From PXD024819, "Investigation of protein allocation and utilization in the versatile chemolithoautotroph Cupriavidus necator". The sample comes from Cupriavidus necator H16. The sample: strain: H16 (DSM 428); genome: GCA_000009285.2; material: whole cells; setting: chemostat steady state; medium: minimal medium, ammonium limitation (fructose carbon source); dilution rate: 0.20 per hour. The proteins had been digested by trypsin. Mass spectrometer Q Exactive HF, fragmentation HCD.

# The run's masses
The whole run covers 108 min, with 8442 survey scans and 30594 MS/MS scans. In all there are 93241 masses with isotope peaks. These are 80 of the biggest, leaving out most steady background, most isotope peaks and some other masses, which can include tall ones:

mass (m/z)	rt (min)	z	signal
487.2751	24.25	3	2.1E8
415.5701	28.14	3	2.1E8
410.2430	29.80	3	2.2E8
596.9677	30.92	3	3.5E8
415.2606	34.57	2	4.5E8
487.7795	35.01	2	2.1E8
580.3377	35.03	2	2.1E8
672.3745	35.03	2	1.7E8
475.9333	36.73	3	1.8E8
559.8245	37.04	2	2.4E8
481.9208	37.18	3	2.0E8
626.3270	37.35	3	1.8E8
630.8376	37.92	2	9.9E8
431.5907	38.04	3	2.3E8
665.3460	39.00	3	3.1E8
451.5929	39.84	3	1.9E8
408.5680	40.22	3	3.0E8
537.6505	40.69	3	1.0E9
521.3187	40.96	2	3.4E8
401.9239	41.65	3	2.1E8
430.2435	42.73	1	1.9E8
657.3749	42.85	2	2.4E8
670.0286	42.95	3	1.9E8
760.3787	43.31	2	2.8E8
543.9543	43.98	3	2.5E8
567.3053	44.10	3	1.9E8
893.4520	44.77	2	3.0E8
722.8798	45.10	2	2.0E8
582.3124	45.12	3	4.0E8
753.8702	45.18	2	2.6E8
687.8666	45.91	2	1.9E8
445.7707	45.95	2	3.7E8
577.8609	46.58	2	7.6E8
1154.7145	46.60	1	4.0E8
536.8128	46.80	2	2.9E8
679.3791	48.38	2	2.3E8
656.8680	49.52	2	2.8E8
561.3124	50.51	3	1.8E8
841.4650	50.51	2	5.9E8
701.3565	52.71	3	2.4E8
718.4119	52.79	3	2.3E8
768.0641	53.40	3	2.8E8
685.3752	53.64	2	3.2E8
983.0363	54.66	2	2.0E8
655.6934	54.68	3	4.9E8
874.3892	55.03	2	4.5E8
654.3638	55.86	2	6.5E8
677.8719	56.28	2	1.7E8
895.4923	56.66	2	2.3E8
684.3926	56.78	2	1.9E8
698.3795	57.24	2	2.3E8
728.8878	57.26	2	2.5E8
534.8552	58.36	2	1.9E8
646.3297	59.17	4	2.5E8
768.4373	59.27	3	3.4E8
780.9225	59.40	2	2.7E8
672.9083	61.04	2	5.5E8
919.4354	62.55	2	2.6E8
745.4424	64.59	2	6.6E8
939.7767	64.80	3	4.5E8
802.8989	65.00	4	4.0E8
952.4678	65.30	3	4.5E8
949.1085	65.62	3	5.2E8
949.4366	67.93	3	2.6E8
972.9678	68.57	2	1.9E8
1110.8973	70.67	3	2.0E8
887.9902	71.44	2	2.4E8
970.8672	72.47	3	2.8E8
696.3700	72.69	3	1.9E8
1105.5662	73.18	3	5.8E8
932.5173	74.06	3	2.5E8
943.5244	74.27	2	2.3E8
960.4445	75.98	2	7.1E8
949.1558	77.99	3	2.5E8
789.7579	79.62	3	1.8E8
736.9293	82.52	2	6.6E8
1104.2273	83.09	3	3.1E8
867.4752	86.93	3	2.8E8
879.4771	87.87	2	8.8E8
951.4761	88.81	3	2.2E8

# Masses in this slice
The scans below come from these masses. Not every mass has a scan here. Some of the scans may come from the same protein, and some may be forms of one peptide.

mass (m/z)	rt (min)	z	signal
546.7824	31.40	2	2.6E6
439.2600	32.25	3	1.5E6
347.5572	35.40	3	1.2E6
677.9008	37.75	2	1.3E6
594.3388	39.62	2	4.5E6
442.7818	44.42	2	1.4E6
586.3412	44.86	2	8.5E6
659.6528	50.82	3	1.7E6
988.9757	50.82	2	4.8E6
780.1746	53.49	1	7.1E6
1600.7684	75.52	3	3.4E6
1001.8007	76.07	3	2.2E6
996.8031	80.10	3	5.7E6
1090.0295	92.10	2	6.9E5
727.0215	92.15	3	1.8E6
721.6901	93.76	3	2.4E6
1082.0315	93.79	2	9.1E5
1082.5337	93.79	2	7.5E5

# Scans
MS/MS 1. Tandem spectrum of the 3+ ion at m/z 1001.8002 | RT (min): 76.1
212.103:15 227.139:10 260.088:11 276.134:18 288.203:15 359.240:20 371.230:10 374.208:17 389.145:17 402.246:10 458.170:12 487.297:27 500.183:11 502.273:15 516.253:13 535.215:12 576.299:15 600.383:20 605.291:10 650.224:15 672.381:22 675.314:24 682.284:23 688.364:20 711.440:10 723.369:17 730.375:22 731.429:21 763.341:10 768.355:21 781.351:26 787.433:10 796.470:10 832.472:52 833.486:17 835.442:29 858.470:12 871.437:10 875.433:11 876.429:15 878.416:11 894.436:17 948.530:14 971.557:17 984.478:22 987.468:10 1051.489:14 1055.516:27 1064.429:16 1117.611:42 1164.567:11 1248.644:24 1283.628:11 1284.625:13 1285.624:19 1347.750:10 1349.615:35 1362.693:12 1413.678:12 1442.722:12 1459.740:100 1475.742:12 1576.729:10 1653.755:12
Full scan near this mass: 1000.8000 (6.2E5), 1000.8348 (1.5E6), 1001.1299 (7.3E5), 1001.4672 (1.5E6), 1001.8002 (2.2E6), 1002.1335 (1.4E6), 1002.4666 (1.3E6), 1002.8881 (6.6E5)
Candidate sequences:
#1 DGSFQFVISDWNM(+15.99)PNMDGLTMLQAIR at M+1 [0.98]
Protein: Chemotaxis protein CheY (cheY1, Q0K4M9)
Identified fragments: 212.103 internal PN, 260.088 b3, 276.134 internal FQ, 288.203 y2, 359.240 y3, 389.145 b4-H2O, 458.170 internal PNMD, 487.297 y4, 535.215 b5, 600.383 y5, 682.284 b6, 730.375 y13++, 731.429 y6, 763.341 b7-H2O, 781.351 b7, 832.472 y7, 876.429 b8-H2O, 894.436 b8, 1117.611 y10, 1248.644 y11, 1362.693 y12, 1442.722 y13-NH3, 1459.740 y13

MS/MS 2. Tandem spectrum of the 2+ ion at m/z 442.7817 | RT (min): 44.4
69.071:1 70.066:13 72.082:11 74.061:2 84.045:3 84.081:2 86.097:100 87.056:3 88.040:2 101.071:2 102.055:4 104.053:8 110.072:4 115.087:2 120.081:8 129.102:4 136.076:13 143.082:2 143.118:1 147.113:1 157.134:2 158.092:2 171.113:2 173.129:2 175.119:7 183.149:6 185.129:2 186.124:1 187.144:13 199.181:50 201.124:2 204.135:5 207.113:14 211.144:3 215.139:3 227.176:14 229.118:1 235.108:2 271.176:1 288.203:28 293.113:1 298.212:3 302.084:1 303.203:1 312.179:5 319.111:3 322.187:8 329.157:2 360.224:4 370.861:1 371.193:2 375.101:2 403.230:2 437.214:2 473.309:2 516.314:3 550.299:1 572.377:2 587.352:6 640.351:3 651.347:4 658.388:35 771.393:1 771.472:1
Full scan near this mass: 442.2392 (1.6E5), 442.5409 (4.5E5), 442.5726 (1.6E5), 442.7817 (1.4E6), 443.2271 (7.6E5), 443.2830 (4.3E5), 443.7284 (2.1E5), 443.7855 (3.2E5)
Candidate sequences:
#1 LIAALDLR [0.99]
Protein: Flp pilus assembly ATPase CpaF (cpaF3, Q0KCZ5)
Identified fragments: 86.097 imm L/I, 88.040 imm D, 115.087 internal AA-CO, 143.082 internal AA, 157.134 internal IA-CO, 158.092 y1-NH3, 175.119 y1, 185.129 internal IA, 199.181 a2, 201.124 internal LD-CO, 227.176 b2, 229.118 internal LD, 271.176 y2-NH3, 288.203 y2, 298.212 b3, 371.193 internal AALD, 403.230 y3, 516.314 y4, 587.352 y5, 658.388 y6, 771.472 y7

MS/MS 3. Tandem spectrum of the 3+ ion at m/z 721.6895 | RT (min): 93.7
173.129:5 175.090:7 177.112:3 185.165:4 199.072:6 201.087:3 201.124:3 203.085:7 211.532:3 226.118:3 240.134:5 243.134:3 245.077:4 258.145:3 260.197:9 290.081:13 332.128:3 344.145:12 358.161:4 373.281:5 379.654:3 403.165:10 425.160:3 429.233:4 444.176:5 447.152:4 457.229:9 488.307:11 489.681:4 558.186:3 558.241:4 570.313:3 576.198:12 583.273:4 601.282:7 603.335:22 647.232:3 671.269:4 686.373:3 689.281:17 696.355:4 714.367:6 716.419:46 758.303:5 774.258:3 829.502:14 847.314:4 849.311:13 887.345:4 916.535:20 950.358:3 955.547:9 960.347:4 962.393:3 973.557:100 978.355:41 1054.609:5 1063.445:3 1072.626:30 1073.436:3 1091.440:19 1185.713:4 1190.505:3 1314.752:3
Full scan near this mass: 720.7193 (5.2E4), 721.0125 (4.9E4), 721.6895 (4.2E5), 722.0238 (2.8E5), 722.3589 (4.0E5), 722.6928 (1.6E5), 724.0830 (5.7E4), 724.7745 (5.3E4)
Candidate sequences:
#1 MAEDELC(+57.02)ELVGSLLDDILK [0.99]
Protein: Flp pilus assembly ATPase CpaF (cpaF3, Q0KCZ5)
Identified fragments: 173.129 internal SL-CO, 175.090 a2, 201.087 internal AE, 201.124 internal SL, 203.085 b2, 240.134 internal GSL-H2O, 243.134 internal EL, 245.077 internal ED, 258.145 internal GSL, 260.197 y2, 290.081 internal C(+57.02)E, 332.128 b3, 344.145 internal LDD, 358.161 internal DEL, 373.281 y3, 403.165 internal ELC(+57.02), 429.233 internal SLLD, 447.152 b4, 457.229 internal LLDD, 488.307 y4, 558.186 b5-H2O, 576.198 b5, 603.335 y5, 671.269 b6-H2O, 689.281 b6, 716.419 y6, 829.502 y7, 849.311 b7, 916.535 y8, 950.358 a8, 955.547 y9-H2O, 960.347 b8-H2O, 973.557 y9, 978.355 b8, 1054.609 y10-H2O, 1063.445 a9, 1072.626 y10, 1073.436 b9-H2O, 1091.440 b9, 1185.713 y11, 1190.505 b10, 1314.752 y12

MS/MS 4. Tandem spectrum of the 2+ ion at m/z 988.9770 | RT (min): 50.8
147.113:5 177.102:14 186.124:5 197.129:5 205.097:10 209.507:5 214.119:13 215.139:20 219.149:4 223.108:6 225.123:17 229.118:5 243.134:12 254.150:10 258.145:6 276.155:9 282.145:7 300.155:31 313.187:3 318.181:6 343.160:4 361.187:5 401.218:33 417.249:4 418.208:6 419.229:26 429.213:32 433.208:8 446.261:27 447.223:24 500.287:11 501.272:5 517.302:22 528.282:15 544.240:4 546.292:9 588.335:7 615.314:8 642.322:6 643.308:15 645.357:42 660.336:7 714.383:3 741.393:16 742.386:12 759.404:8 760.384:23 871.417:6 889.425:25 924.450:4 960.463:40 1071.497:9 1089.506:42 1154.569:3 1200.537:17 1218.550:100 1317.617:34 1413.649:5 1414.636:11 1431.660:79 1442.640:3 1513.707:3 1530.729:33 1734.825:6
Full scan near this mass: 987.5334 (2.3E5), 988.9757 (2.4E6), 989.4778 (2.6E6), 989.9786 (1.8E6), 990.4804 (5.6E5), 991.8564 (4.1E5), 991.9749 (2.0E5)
Candidate sequences:
#1 ELGFVNVEEAEDGAAGLEK [0.99]
Protein: Chemotaxis protein CheY (cheY1, Q0K4M9)
Identified fragments: 147.113 y1, 177.102 internal GF-CO, 186.124 internal VN-CO, 205.097 internal GF, 214.119 internal VN, 215.139 a2, 225.123 b2-H2O, 229.118 internal VE, 243.134 b2, 258.145 y2-H2O, 276.155 y2, 282.145 b3-H2O, 300.155 b3, 313.187 internal VNV, 318.181 internal LGF, 343.160 internal NVE, 361.187 internal FVN, 417.249 internal LGFV, 418.208 internal GFVN, 419.229 a4, 429.213 b4-H2O, 446.261 y4, 447.223 b4, 517.302 y5, 528.282 b5-H2O, 546.292 b5, 588.335 y6, 642.322 b6-H2O, 643.308 b6-NH3, 645.357 y7, 660.336 b6, 741.393 b7-H2O, 759.404 b7, 760.384 y8, 871.417 b8-NH3, 889.425 y9, 924.450 y18++, 960.463 y10, 1071.497 b10-NH3, 1089.506 y11, 1200.537 b11-NH3, 1218.550 y12, 1317.617 y13, 1413.649 y14-H2O, 1414.636 y14-NH3, 1431.660 y14, 1442.640 b14-H2O, 1530.729 y15, 1734.825 y17

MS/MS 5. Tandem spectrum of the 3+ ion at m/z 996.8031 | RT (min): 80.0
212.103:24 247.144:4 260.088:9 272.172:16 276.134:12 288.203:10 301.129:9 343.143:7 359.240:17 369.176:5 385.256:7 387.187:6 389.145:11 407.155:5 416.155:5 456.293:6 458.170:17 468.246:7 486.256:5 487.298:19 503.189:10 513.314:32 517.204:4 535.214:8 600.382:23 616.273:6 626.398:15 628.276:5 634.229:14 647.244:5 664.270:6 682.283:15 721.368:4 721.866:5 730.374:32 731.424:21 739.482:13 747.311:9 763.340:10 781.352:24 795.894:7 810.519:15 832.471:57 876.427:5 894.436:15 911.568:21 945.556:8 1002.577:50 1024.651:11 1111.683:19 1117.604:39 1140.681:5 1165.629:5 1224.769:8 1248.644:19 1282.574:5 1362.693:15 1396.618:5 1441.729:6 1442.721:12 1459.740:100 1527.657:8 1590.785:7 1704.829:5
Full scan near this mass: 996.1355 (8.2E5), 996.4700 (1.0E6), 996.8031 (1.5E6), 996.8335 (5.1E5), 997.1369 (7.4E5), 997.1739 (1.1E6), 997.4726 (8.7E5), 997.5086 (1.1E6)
Candidate sequences:
#1 DGSFQFVISDWNMPNMDGLTMLQAIR at M+2 [0.99]
Protein: Chemotaxis protein CheY (cheY1, Q0K4M9)
Identified fragments: 212.103 internal PN, 247.144 internal FV, 260.088 b3, 276.134 internal FQ, 288.203 y2, 301.129 internal WN, 343.143 internal NMP, 359.240 y3, 387.187 internal DGLT, 389.145 b4-H2O, 407.155 b4, 416.155 internal DWN, 458.170 internal PNMD, 487.298 y4, 503.189 internal SDWN, 517.204 b5-H2O, 535.214 b5, 600.382 y5, 628.276 internal PNMDGL, 664.270 b6-H2O, 682.283 b6, 721.368 y13-H2O++, 721.866 y13-NH3++, 730.374 y13++, 731.424 y6, 763.340 b7-H2O, 781.352 b7, 795.894 y14++, 832.471 y7, 876.427 b8-H2O, 894.436 b8, 945.556 y8, 1002.577 y9, 1117.604 y10, 1248.644 y11, 1282.574 b11, 1362.693 y12, 1396.618 b12, 1441.729 y13-H2O, 1442.721 y13-NH3, 1459.740 y13, 1527.657 b13, 1590.785 y14, 1704.829 y15

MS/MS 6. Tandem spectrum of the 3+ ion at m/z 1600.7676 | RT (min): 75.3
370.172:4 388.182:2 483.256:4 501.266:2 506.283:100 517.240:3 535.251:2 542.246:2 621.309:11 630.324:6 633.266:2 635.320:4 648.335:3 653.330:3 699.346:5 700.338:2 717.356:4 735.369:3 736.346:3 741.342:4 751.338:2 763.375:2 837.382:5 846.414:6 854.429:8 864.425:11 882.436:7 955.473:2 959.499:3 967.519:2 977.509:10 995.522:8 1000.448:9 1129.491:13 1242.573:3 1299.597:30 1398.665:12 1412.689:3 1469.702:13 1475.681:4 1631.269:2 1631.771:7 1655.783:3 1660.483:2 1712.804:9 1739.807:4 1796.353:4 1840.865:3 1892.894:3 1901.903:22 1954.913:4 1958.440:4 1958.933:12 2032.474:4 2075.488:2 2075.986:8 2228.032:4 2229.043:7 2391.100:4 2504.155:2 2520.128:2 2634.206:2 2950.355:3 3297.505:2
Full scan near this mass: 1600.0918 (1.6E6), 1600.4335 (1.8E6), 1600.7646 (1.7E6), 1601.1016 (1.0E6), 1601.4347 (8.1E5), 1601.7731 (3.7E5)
Candidate sequences: not identified

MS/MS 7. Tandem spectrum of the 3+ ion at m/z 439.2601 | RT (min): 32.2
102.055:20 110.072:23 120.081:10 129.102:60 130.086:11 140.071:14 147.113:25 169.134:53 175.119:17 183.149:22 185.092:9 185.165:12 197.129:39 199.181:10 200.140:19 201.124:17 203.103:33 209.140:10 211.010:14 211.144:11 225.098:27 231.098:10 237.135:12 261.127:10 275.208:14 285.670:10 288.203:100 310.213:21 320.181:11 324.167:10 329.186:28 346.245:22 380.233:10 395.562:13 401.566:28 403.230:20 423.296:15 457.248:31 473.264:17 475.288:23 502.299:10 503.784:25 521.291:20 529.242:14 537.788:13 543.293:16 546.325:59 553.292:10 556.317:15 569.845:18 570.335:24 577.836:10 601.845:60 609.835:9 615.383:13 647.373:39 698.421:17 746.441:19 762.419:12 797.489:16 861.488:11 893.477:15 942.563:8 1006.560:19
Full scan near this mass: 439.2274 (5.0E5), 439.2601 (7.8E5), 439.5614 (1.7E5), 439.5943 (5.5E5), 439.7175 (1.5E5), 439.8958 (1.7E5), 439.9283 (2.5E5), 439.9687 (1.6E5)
Candidate sequences:
#1 IPVLM(+15.99)VTAEAKK [0.99]
Protein: Chemotaxis protein CheY (cheY1, Q0K4M9)
Identified fragments: 102.055 imm E, 129.102 y1-H2O, 130.086 y1-NH3, 147.113 y1, 183.149 a2, 211.144 b2, 275.208 y2, 310.213 b3, 346.245 y3, 401.566 y11+++, 423.296 b4, 457.248 internal PVLM(+15.99), 475.288 y4, 503.784 y9++, 546.325 y5, 556.317 internal PVLM(+15.99)V, 569.845 y11-CH4SO++, 570.335 b5, 601.845 y11++, 647.373 y6, 746.441 y7, 893.477 y8, 942.563 y9-CH4SO, 1006.560 y9
Likely also present: TESHVM(+15.99)LVDLR (3+), giving 175.119 y1, 231.098 b2, 288.203 y2, 403.230 y3, 502.299 y4, 615.383 y5, 762.419 y6, 861.488 y7

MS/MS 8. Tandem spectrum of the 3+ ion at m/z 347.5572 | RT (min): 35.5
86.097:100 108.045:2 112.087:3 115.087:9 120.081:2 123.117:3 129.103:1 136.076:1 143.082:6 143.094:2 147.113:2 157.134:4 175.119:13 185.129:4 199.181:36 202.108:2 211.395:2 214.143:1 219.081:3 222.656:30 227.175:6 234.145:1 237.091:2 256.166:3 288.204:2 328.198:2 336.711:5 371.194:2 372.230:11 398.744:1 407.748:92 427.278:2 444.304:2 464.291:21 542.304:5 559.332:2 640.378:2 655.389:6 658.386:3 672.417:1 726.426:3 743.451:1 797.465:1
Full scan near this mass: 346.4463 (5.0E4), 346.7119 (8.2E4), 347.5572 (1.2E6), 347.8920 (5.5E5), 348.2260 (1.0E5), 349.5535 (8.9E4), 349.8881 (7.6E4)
Against scan 2, the neutral mass is about 156.10 Da heavier. Recurring here: that scan's b2 and y1. Shifted by that mass: scan 2's y2 to 444.304 (y3 here), y3 to 559.332 (y4 here), y4 to 672.417 (y5 here), y5 to 743.451 (y6 here).
Candidate sequences:
#1 LIAALDLRR [0.99]
Protein: Flp pilus assembly ATPase CpaF (cpaF3, Q0KCZ5)
Identified fragments: 86.097 imm L/I, 112.087 imm R-NH3, 115.087 internal AA-CO, 143.082 internal AA, 157.134 internal IA-CO, 175.119 y1, 185.129 internal IA, 199.181 a2, 214.143 y3-NH3++, 222.656 y3++, 227.175 b2, 256.166 internal IAA, 328.198 y5-NH3++, 336.711 y5++, 371.194 internal AALD, 372.230 y6++, 398.744 y7-H2O++, 407.748 y7++, 427.278 y3-NH3, 444.304 y3, 464.291 y8++, 542.304 y4-NH3, 559.332 y4, 655.389 y5-NH3, 672.417 y5, 726.426 y6-NH3, 743.451 y6, 797.465 y7-NH3

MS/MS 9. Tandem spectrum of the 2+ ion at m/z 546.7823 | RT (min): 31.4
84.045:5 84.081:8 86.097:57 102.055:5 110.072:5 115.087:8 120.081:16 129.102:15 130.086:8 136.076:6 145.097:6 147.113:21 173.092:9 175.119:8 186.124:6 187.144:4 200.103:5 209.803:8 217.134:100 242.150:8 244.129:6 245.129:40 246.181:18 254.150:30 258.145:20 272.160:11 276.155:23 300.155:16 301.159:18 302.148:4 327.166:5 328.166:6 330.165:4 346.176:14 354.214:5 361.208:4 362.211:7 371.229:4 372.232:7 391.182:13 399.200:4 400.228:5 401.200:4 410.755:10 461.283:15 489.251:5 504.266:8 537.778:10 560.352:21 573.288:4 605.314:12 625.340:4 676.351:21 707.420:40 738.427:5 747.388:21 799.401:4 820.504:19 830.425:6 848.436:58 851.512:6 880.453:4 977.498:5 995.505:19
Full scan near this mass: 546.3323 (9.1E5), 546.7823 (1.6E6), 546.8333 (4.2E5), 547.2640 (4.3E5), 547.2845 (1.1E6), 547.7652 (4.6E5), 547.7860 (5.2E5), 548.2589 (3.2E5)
Candidate sequences:
#1 PFTAATLDEK [0.99]
Protein: Chemotaxis protein CheY (cheY1, Q0K4M9)
Identified fragments: 84.045 imm E-H2O, 84.081 imm K-NH3, 86.097 imm L/I, 102.055 imm E, 120.081 imm F, 129.102 y1-H2O, 130.086 y1-NH3, 145.097 internal TA-CO, 147.113 y1, 173.092 internal TA, 217.134 a2, 244.129 internal TAA, 245.129 b2, 258.145 y2-H2O, 276.155 y2, 328.166 b3-H2O, 330.165 y6-NH3++, 346.176 b3, 391.182 y3, 399.200 b4-H2O, 401.200 internal ATLD, 489.251 y9-H2O++, 504.266 y4, 537.778 p-H2O++, 605.314 y5, 676.351 y6, 747.388 y7, 799.401 b8-H2O, 830.425 y8-H2O, 848.436 y8, 977.498 y9-H2O, 995.505 y9

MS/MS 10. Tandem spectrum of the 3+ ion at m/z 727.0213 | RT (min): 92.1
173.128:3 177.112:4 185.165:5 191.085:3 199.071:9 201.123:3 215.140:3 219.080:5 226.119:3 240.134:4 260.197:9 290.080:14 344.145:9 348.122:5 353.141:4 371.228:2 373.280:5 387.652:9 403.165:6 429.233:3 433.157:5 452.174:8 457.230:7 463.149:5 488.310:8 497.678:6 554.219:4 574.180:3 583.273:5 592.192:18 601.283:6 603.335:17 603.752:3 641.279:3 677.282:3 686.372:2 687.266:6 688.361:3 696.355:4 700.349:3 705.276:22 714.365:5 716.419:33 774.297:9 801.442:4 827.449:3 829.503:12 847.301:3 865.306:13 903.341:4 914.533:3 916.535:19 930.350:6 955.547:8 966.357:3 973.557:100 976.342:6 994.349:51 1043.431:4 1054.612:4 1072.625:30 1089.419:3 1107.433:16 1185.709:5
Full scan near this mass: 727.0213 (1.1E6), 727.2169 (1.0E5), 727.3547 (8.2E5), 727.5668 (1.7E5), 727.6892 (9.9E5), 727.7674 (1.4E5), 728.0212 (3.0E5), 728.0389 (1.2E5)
Relative to scan 3, this peptide measures about 16.00 Da heavier. Shared peaks include scan 3's y4, y5, y6, y7, y8, y9, y10 and y11. Moved by the same mass: that scan's b2 to 219.080, b3 to 348.122, b4 to 463.149, b5 to 592.192, b6 to 705.276.
Candidate sequences:
#1 M(+15.99)AEDELC(+57.02)ELVGSLLDDILK [0.99]
Protein: Flp pilus assembly ATPase CpaF (cpaF3, Q0KCZ5)
Identified fragments: 173.128 internal SL-CO, 191.085 a2, 201.123 internal SL, 219.080 b2, 260.197 y2, 290.080 internal C(+57.02)E, 344.145 internal LDD, 348.122 b3, 371.228 internal GSLL, 373.280 y3, 403.165 internal ELC(+57.02), 429.233 internal SLLD, 457.230 internal LLDD, 463.149 b4, 488.310 y4, 574.180 b5-H2O, 592.192 b5, 603.335 y5, 641.279 b6-CH4SO, 677.282 a6, 687.266 b6-H2O, 705.276 b6, 716.419 y6, 829.503 y7, 847.301 b7-H2O, 865.306 b7, 916.535 y8, 930.350 b8-CH4SO, 955.547 y9-H2O, 966.357 a8, 973.557 y9, 976.342 b8-H2O, 994.349 b8, 1043.431 b9-CH4SO, 1054.612 y10-H2O, 1072.625 y10, 1089.419 b9-H2O, 1107.433 b9, 1185.709 y11

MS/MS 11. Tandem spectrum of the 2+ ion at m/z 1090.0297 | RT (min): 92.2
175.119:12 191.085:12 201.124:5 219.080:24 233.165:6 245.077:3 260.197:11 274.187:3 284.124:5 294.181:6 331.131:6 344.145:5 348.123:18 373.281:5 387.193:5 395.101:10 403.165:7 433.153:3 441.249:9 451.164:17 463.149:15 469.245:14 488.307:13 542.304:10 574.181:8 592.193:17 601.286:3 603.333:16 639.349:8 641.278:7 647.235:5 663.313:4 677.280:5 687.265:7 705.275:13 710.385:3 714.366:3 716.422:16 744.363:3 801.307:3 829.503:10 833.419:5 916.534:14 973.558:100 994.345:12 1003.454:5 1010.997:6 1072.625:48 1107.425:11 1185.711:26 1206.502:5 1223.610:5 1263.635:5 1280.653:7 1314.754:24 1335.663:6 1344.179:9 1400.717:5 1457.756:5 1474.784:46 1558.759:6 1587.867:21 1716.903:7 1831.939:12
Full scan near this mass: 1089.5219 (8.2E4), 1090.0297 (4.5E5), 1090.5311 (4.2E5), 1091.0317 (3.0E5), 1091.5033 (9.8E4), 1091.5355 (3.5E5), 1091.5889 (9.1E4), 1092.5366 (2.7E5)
Same neutral mass as scan 10, at another charge and at about the same time. The peaks in common include scan 10's y4, y5, y6, y7, y8, y9, y10 and y11.
Candidate sequences:
#1 M(+15.99)AEDELC(+57.02)ELVGSLLDDILK [0.99]
Protein: Flp pilus assembly ATPase CpaF (cpaF3, Q0KCZ5)
Identified fragments: 191.085 a2, 201.124 internal SL, 219.080 b2, 245.077 internal ED, 260.197 y2, 284.124 b3-CH4SO, 344.145 internal LDD, 348.123 b3, 373.281 y3, 403.165 internal ELC(+57.02), 463.149 b4, 488.307 y4, 574.181 b5-H2O, 592.193 b5, 603.333 y5, 641.278 b6-CH4SO, 677.280 a6, 687.265 b6-H2O, 705.275 b6, 716.422 y6, 801.307 b7-CH4SO, 829.503 y7, 916.534 y8, 973.558 y9, 994.345 b8, 1072.625 y10, 1107.425 b9, 1185.711 y11, 1206.502 b10, 1314.754 y12, 1457.756 y13-NH3, 1474.784 y13, 1587.867 y14, 1716.903 y15, 1831.939 y16

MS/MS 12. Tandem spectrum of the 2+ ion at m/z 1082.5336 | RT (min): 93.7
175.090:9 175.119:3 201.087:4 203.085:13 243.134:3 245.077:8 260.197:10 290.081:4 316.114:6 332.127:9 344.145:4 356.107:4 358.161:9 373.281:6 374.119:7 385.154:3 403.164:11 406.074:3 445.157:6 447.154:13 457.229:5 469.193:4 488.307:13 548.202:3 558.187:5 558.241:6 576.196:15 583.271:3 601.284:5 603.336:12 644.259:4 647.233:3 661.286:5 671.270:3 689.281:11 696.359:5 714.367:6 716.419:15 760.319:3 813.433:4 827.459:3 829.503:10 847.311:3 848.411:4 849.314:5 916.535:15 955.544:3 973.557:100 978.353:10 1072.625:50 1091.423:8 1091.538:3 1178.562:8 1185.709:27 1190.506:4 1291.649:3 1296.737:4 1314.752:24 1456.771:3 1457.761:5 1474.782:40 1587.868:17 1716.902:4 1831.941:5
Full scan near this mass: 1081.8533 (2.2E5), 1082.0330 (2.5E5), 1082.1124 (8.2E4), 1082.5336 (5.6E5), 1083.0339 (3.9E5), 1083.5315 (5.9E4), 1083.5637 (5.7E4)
Candidate sequences:
#1 MAEDELC(+57.02)ELVGSLLDDILK at M+1 [0.99]
Protein: Flp pilus assembly ATPase CpaF (cpaF3, Q0KCZ5)
Identified fragments: 175.090 a2, 201.087 internal AE, 203.085 b2, 243.134 internal EL, 245.077 internal ED, 260.197 y2, 290.081 internal C(+57.02)E, 316.114 internal AED, 332.127 b3, 344.145 internal LDD, 356.107 internal EDE-H2O, 358.161 internal DEL, 373.281 y3, 374.119 internal EDE, 385.154 internal ELC(+57.02)-H2O, 403.164 internal ELC(+57.02), 445.157 internal AEDE, 447.154 b4, 457.229 internal LLDD, 488.307 y4, 548.202 a5, 558.187 b5-H2O, 576.196 b5, 603.336 y5, 661.286 a6, 671.270 b6-H2O, 689.281 b6, 716.419 y6, 829.503 y7, 849.314 b7, 916.535 y8, 955.544 y9-H2O, 973.557 y9, 978.353 b8, 1072.625 y10, 1185.709 y11, 1190.506 b10, 1296.737 y12-H2O, 1314.752 y12, 1456.771 y13-H2O, 1457.761 y13-NH3, 1474.782 y13, 1587.868 y14, 1716.902 y15, 1831.941 y16

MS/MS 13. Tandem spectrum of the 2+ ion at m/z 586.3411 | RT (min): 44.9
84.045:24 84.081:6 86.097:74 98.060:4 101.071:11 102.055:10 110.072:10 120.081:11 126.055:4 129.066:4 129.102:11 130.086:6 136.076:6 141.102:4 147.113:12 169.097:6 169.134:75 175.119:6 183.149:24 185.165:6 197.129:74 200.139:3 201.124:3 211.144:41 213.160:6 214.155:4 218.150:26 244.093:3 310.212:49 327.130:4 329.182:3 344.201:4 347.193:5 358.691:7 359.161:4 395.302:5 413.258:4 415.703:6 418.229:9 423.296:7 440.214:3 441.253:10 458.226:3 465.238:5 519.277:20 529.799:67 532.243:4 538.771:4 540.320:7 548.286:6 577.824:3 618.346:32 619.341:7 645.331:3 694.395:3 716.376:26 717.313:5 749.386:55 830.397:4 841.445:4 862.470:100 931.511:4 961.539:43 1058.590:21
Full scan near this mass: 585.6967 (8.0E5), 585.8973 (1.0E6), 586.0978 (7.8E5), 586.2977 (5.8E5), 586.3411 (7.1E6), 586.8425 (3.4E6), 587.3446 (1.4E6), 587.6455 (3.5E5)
Relative to scan 7, the neutral mass is about 144.09 Da lighter. The peaks in common include that scan's b2, b3, b4 and y1. Shifted by that mass, divided by the ion's charge: that scan's y8 to 749.386 (y7 here), y9 to 862.470 (y8 here), y11++ to 529.799 (y10++ here).
Candidate sequences:
#1 IPVLMVTAEAK [0.99]
Protein: Chemotaxis protein CheY (cheY1, Q0K4M9)
Identified fragments: 84.045 imm E-H2O, 84.081 imm K-NH3, 86.097 imm L/I, 102.055 imm E, 129.102 y1-H2O, 130.086 y1-NH3, 147.113 y1, 169.134 internal PV-CO, 183.149 a2, 185.165 internal VL-CO, 197.129 internal PV, 200.139 y2-H2O, 201.124 y2-NH3, 211.144 b2, 213.160 internal VL, 218.150 y2, 310.212 b3, 329.182 y3-H2O, 344.201 internal VLM, 347.193 y3, 395.302 a4, 418.229 y4, 423.296 b4, 441.253 internal PVLM, 519.277 y5, 529.799 y10++, 540.320 internal PVLMV, 577.824 p-NH3++, 618.346 y6, 749.386 y7, 862.470 y8, 961.539 y9, 1058.590 y10
Likely also present: MRHYEIVFIVHPDQSEQVPAMIER (5+), giving 175.119 y1, 548.286 y4, 716.376 y6, 717.313 b5, 830.397 b6

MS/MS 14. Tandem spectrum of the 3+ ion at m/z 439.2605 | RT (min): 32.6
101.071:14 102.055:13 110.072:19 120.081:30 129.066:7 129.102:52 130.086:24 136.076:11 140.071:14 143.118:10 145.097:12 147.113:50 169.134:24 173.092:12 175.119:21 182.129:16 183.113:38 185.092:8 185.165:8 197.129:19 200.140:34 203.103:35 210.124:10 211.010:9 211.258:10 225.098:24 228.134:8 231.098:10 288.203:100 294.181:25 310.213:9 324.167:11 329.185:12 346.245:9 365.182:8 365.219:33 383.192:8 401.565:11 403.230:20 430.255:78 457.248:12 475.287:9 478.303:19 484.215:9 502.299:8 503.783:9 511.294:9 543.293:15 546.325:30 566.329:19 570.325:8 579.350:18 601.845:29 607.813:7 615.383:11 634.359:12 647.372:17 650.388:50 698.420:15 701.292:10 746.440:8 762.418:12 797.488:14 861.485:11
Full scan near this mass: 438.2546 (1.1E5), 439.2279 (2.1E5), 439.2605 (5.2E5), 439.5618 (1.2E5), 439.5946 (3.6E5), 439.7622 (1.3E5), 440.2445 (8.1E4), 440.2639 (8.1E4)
Same precursor as scan 7 and at about the same time. The peaks in common include that scan's y3, y4, y5, y6, y7, y9++, y11++ and y11+++.
Candidate sequences:
#1 IPVLM(+15.99)VTAEAKK [0.99]
Protein: Chemotaxis protein CheY (cheY1, Q0K4M9)
Identified fragments: 102.055 imm E, 129.102 y1-H2O, 130.086 y1-NH3, 147.113 y1, 310.213 b3, 346.245 y3, 401.565 y11+++, 475.287 y4, 503.783 y9++, 546.325 y5, 601.845 y11++, 647.372 y6, 746.440 y7

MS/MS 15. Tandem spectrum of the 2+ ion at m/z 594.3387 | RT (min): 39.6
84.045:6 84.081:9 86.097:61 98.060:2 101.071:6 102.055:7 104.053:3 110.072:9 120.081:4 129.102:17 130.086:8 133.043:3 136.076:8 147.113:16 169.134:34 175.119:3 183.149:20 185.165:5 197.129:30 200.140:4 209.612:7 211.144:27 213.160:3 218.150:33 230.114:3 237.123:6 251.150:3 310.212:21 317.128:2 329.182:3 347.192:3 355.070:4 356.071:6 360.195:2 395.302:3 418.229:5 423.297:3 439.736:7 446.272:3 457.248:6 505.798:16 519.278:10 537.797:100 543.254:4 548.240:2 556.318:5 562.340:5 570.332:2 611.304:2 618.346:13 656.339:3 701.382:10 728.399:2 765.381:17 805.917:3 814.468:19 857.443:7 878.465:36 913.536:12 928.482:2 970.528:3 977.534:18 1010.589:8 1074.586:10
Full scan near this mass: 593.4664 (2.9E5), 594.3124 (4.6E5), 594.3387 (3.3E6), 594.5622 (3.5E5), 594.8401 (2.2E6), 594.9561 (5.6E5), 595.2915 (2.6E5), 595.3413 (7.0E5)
Compared with scan 13, this peptide measures about 16.00 Da heavier. Recurring here: that scan's b3, b4, y1, y2, y3, y4, y5 and y6. Moved by the same mass, divided by the ion's charge: scan 13's y7 to 765.381, y8 to 878.465, y9 to 977.534, y10 to 1074.586, y10++ to 537.797.
Candidate sequences:
#1 IPVLM(+15.99)VTAEAK [0.99]
Protein: Chemotaxis protein CheY (cheY1, Q0K4M9)
Identified fragments: 84.045 imm E-H2O, 84.081 imm K-NH3, 86.097 imm L/I, 102.055 imm E, 104.053 imm M, 129.102 y1-H2O, 130.086 y1-NH3, 147.113 y1, 169.134 internal PV-CO, 183.149 a2, 185.165 internal VL-CO, 197.129 internal PV, 200.140 y2-H2O, 211.144 b2, 213.160 internal VL, 218.150 y2, 310.212 b3, 329.182 y3-H2O, 347.192 y3, 360.195 internal VLM(+15.99), 395.302 a4, 418.229 y4, 423.297 b4, 439.736 y8++, 457.248 internal PVLM(+15.99), 505.798 y10-CH4SO++, 519.278 y5, 537.797 y10++, 556.318 internal PVLM(+15.99)V, 562.340 p-CH4SO++, 570.332 b5, 618.346 y6, 701.382 y7-CH4SO, 765.381 y7, 814.468 y8-CH4SO, 878.465 y8, 913.536 y9-CH4SO, 970.528 b9, 977.534 y9, 1010.589 y10-CH4SO, 1074.586 y10

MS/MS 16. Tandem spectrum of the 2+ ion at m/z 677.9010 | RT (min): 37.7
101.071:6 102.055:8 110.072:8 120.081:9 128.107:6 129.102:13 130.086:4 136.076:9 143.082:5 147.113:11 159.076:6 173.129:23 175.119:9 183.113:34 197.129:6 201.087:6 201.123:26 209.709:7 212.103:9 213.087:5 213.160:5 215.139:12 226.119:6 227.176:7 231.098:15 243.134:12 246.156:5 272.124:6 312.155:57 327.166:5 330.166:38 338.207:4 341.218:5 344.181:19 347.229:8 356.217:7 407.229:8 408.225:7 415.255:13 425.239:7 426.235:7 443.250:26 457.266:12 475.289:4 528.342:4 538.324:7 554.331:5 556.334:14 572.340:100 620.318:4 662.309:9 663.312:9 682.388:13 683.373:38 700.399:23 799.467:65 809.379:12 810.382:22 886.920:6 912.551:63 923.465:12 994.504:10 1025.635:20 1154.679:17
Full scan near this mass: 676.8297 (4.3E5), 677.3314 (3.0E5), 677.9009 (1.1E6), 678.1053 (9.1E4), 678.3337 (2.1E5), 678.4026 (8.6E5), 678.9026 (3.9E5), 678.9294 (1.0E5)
Candidate sequences:
#1 VTEILVQPGATVK [0.99]
Protein: Cation/multidrug efflux system, mebrane-fusion component (acrA8, Q0K3P5)
Identified fragments: 101.071 imm Q, 102.055 imm E, 129.102 y1-H2O, 130.086 y1-NH3, 147.113 y1, 173.129 a2, 183.113 b2-H2O, 201.123 b2, 213.087 internal TE-H2O, 213.160 internal LV, 215.139 internal EI-CO, 226.119 internal QP, 227.176 internal IL, 231.098 internal TE, 243.134 internal EI, 312.155 b3-H2O, 327.166 internal PGAT, 330.166 b3, 338.207 internal EIL-H2O, 341.218 internal LVQ, 344.181 internal TEI, 347.229 y3, 356.217 internal EIL, 415.255 a4, 425.239 b4-H2O, 426.235 internal PGATV, 443.250 b4, 457.266 internal TEIL, 475.289 y5, 528.342 a5, 538.324 b5-H2O, 554.331 y6-H2O, 556.334 b5, 572.340 y6, 682.388 y7-H2O, 683.373 y7-NH3, 700.399 y7, 799.467 y8, 912.551 y9, 1025.635 y10, 1154.679 y11

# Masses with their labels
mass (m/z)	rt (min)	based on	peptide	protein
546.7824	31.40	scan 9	PFTAATLDEK	cheY1
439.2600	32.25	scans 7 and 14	IPVLM(+15.99)VTAEAKK	cheY1
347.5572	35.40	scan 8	LIAALDLRR	cpaF3
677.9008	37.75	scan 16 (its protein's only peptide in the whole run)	VTEILVQPGATVK	acrA8 (rests on one peptide)
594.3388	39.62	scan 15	IPVLM(+15.99)VTAEAK	cheY1
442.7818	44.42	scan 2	LIAALDLR	cpaF3
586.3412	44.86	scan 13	IPVLMVTAEAK	cheY1
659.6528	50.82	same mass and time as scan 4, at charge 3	ELGFVNVEEAEDGAAGLEK	cheY1
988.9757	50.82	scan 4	ELGFVNVEEAEDGAAGLEK	cheY1
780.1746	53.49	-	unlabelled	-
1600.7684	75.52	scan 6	unlabelled	-
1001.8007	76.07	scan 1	DGSFQFVISDWNM(+15.99)PNMDGLTMLQAIR at M+1	cheY1
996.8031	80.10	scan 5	DGSFQFVISDWNMPNMDGLTMLQAIR at M+2	cheY1
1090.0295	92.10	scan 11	M(+15.99)AEDELC(+57.02)ELVGSLLDDILK	cpaF3
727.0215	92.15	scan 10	M(+15.99)AEDELC(+57.02)ELVGSLLDDILK	cpaF3
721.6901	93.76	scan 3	MAEDELC(+57.02)ELVGSLLDDILK	cpaF3
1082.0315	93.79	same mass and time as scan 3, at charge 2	MAEDELC(+57.02)ELVGSLLDDILK	cpaF3
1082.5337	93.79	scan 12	MAEDELC(+57.02)ELVGSLLDDILK at M+1	cpaF3

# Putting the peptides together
- Scans 1, 4, 5, 7, 9, 13, 14 and 15: 5 peptides of Chemotaxis protein CheY (cheY1, Q0K4M9). These scans cover residues 26-44, 47-72, 80-91 and 109-118 of its 128 residues.
- Scans 2, 3, 8, 10, 11 and 12: 3 peptides of Flp pilus assembly ATPase CpaF (cpaF3, Q0KCZ5). These scans cover residues 210-218 and 224-242 of its 619 residues.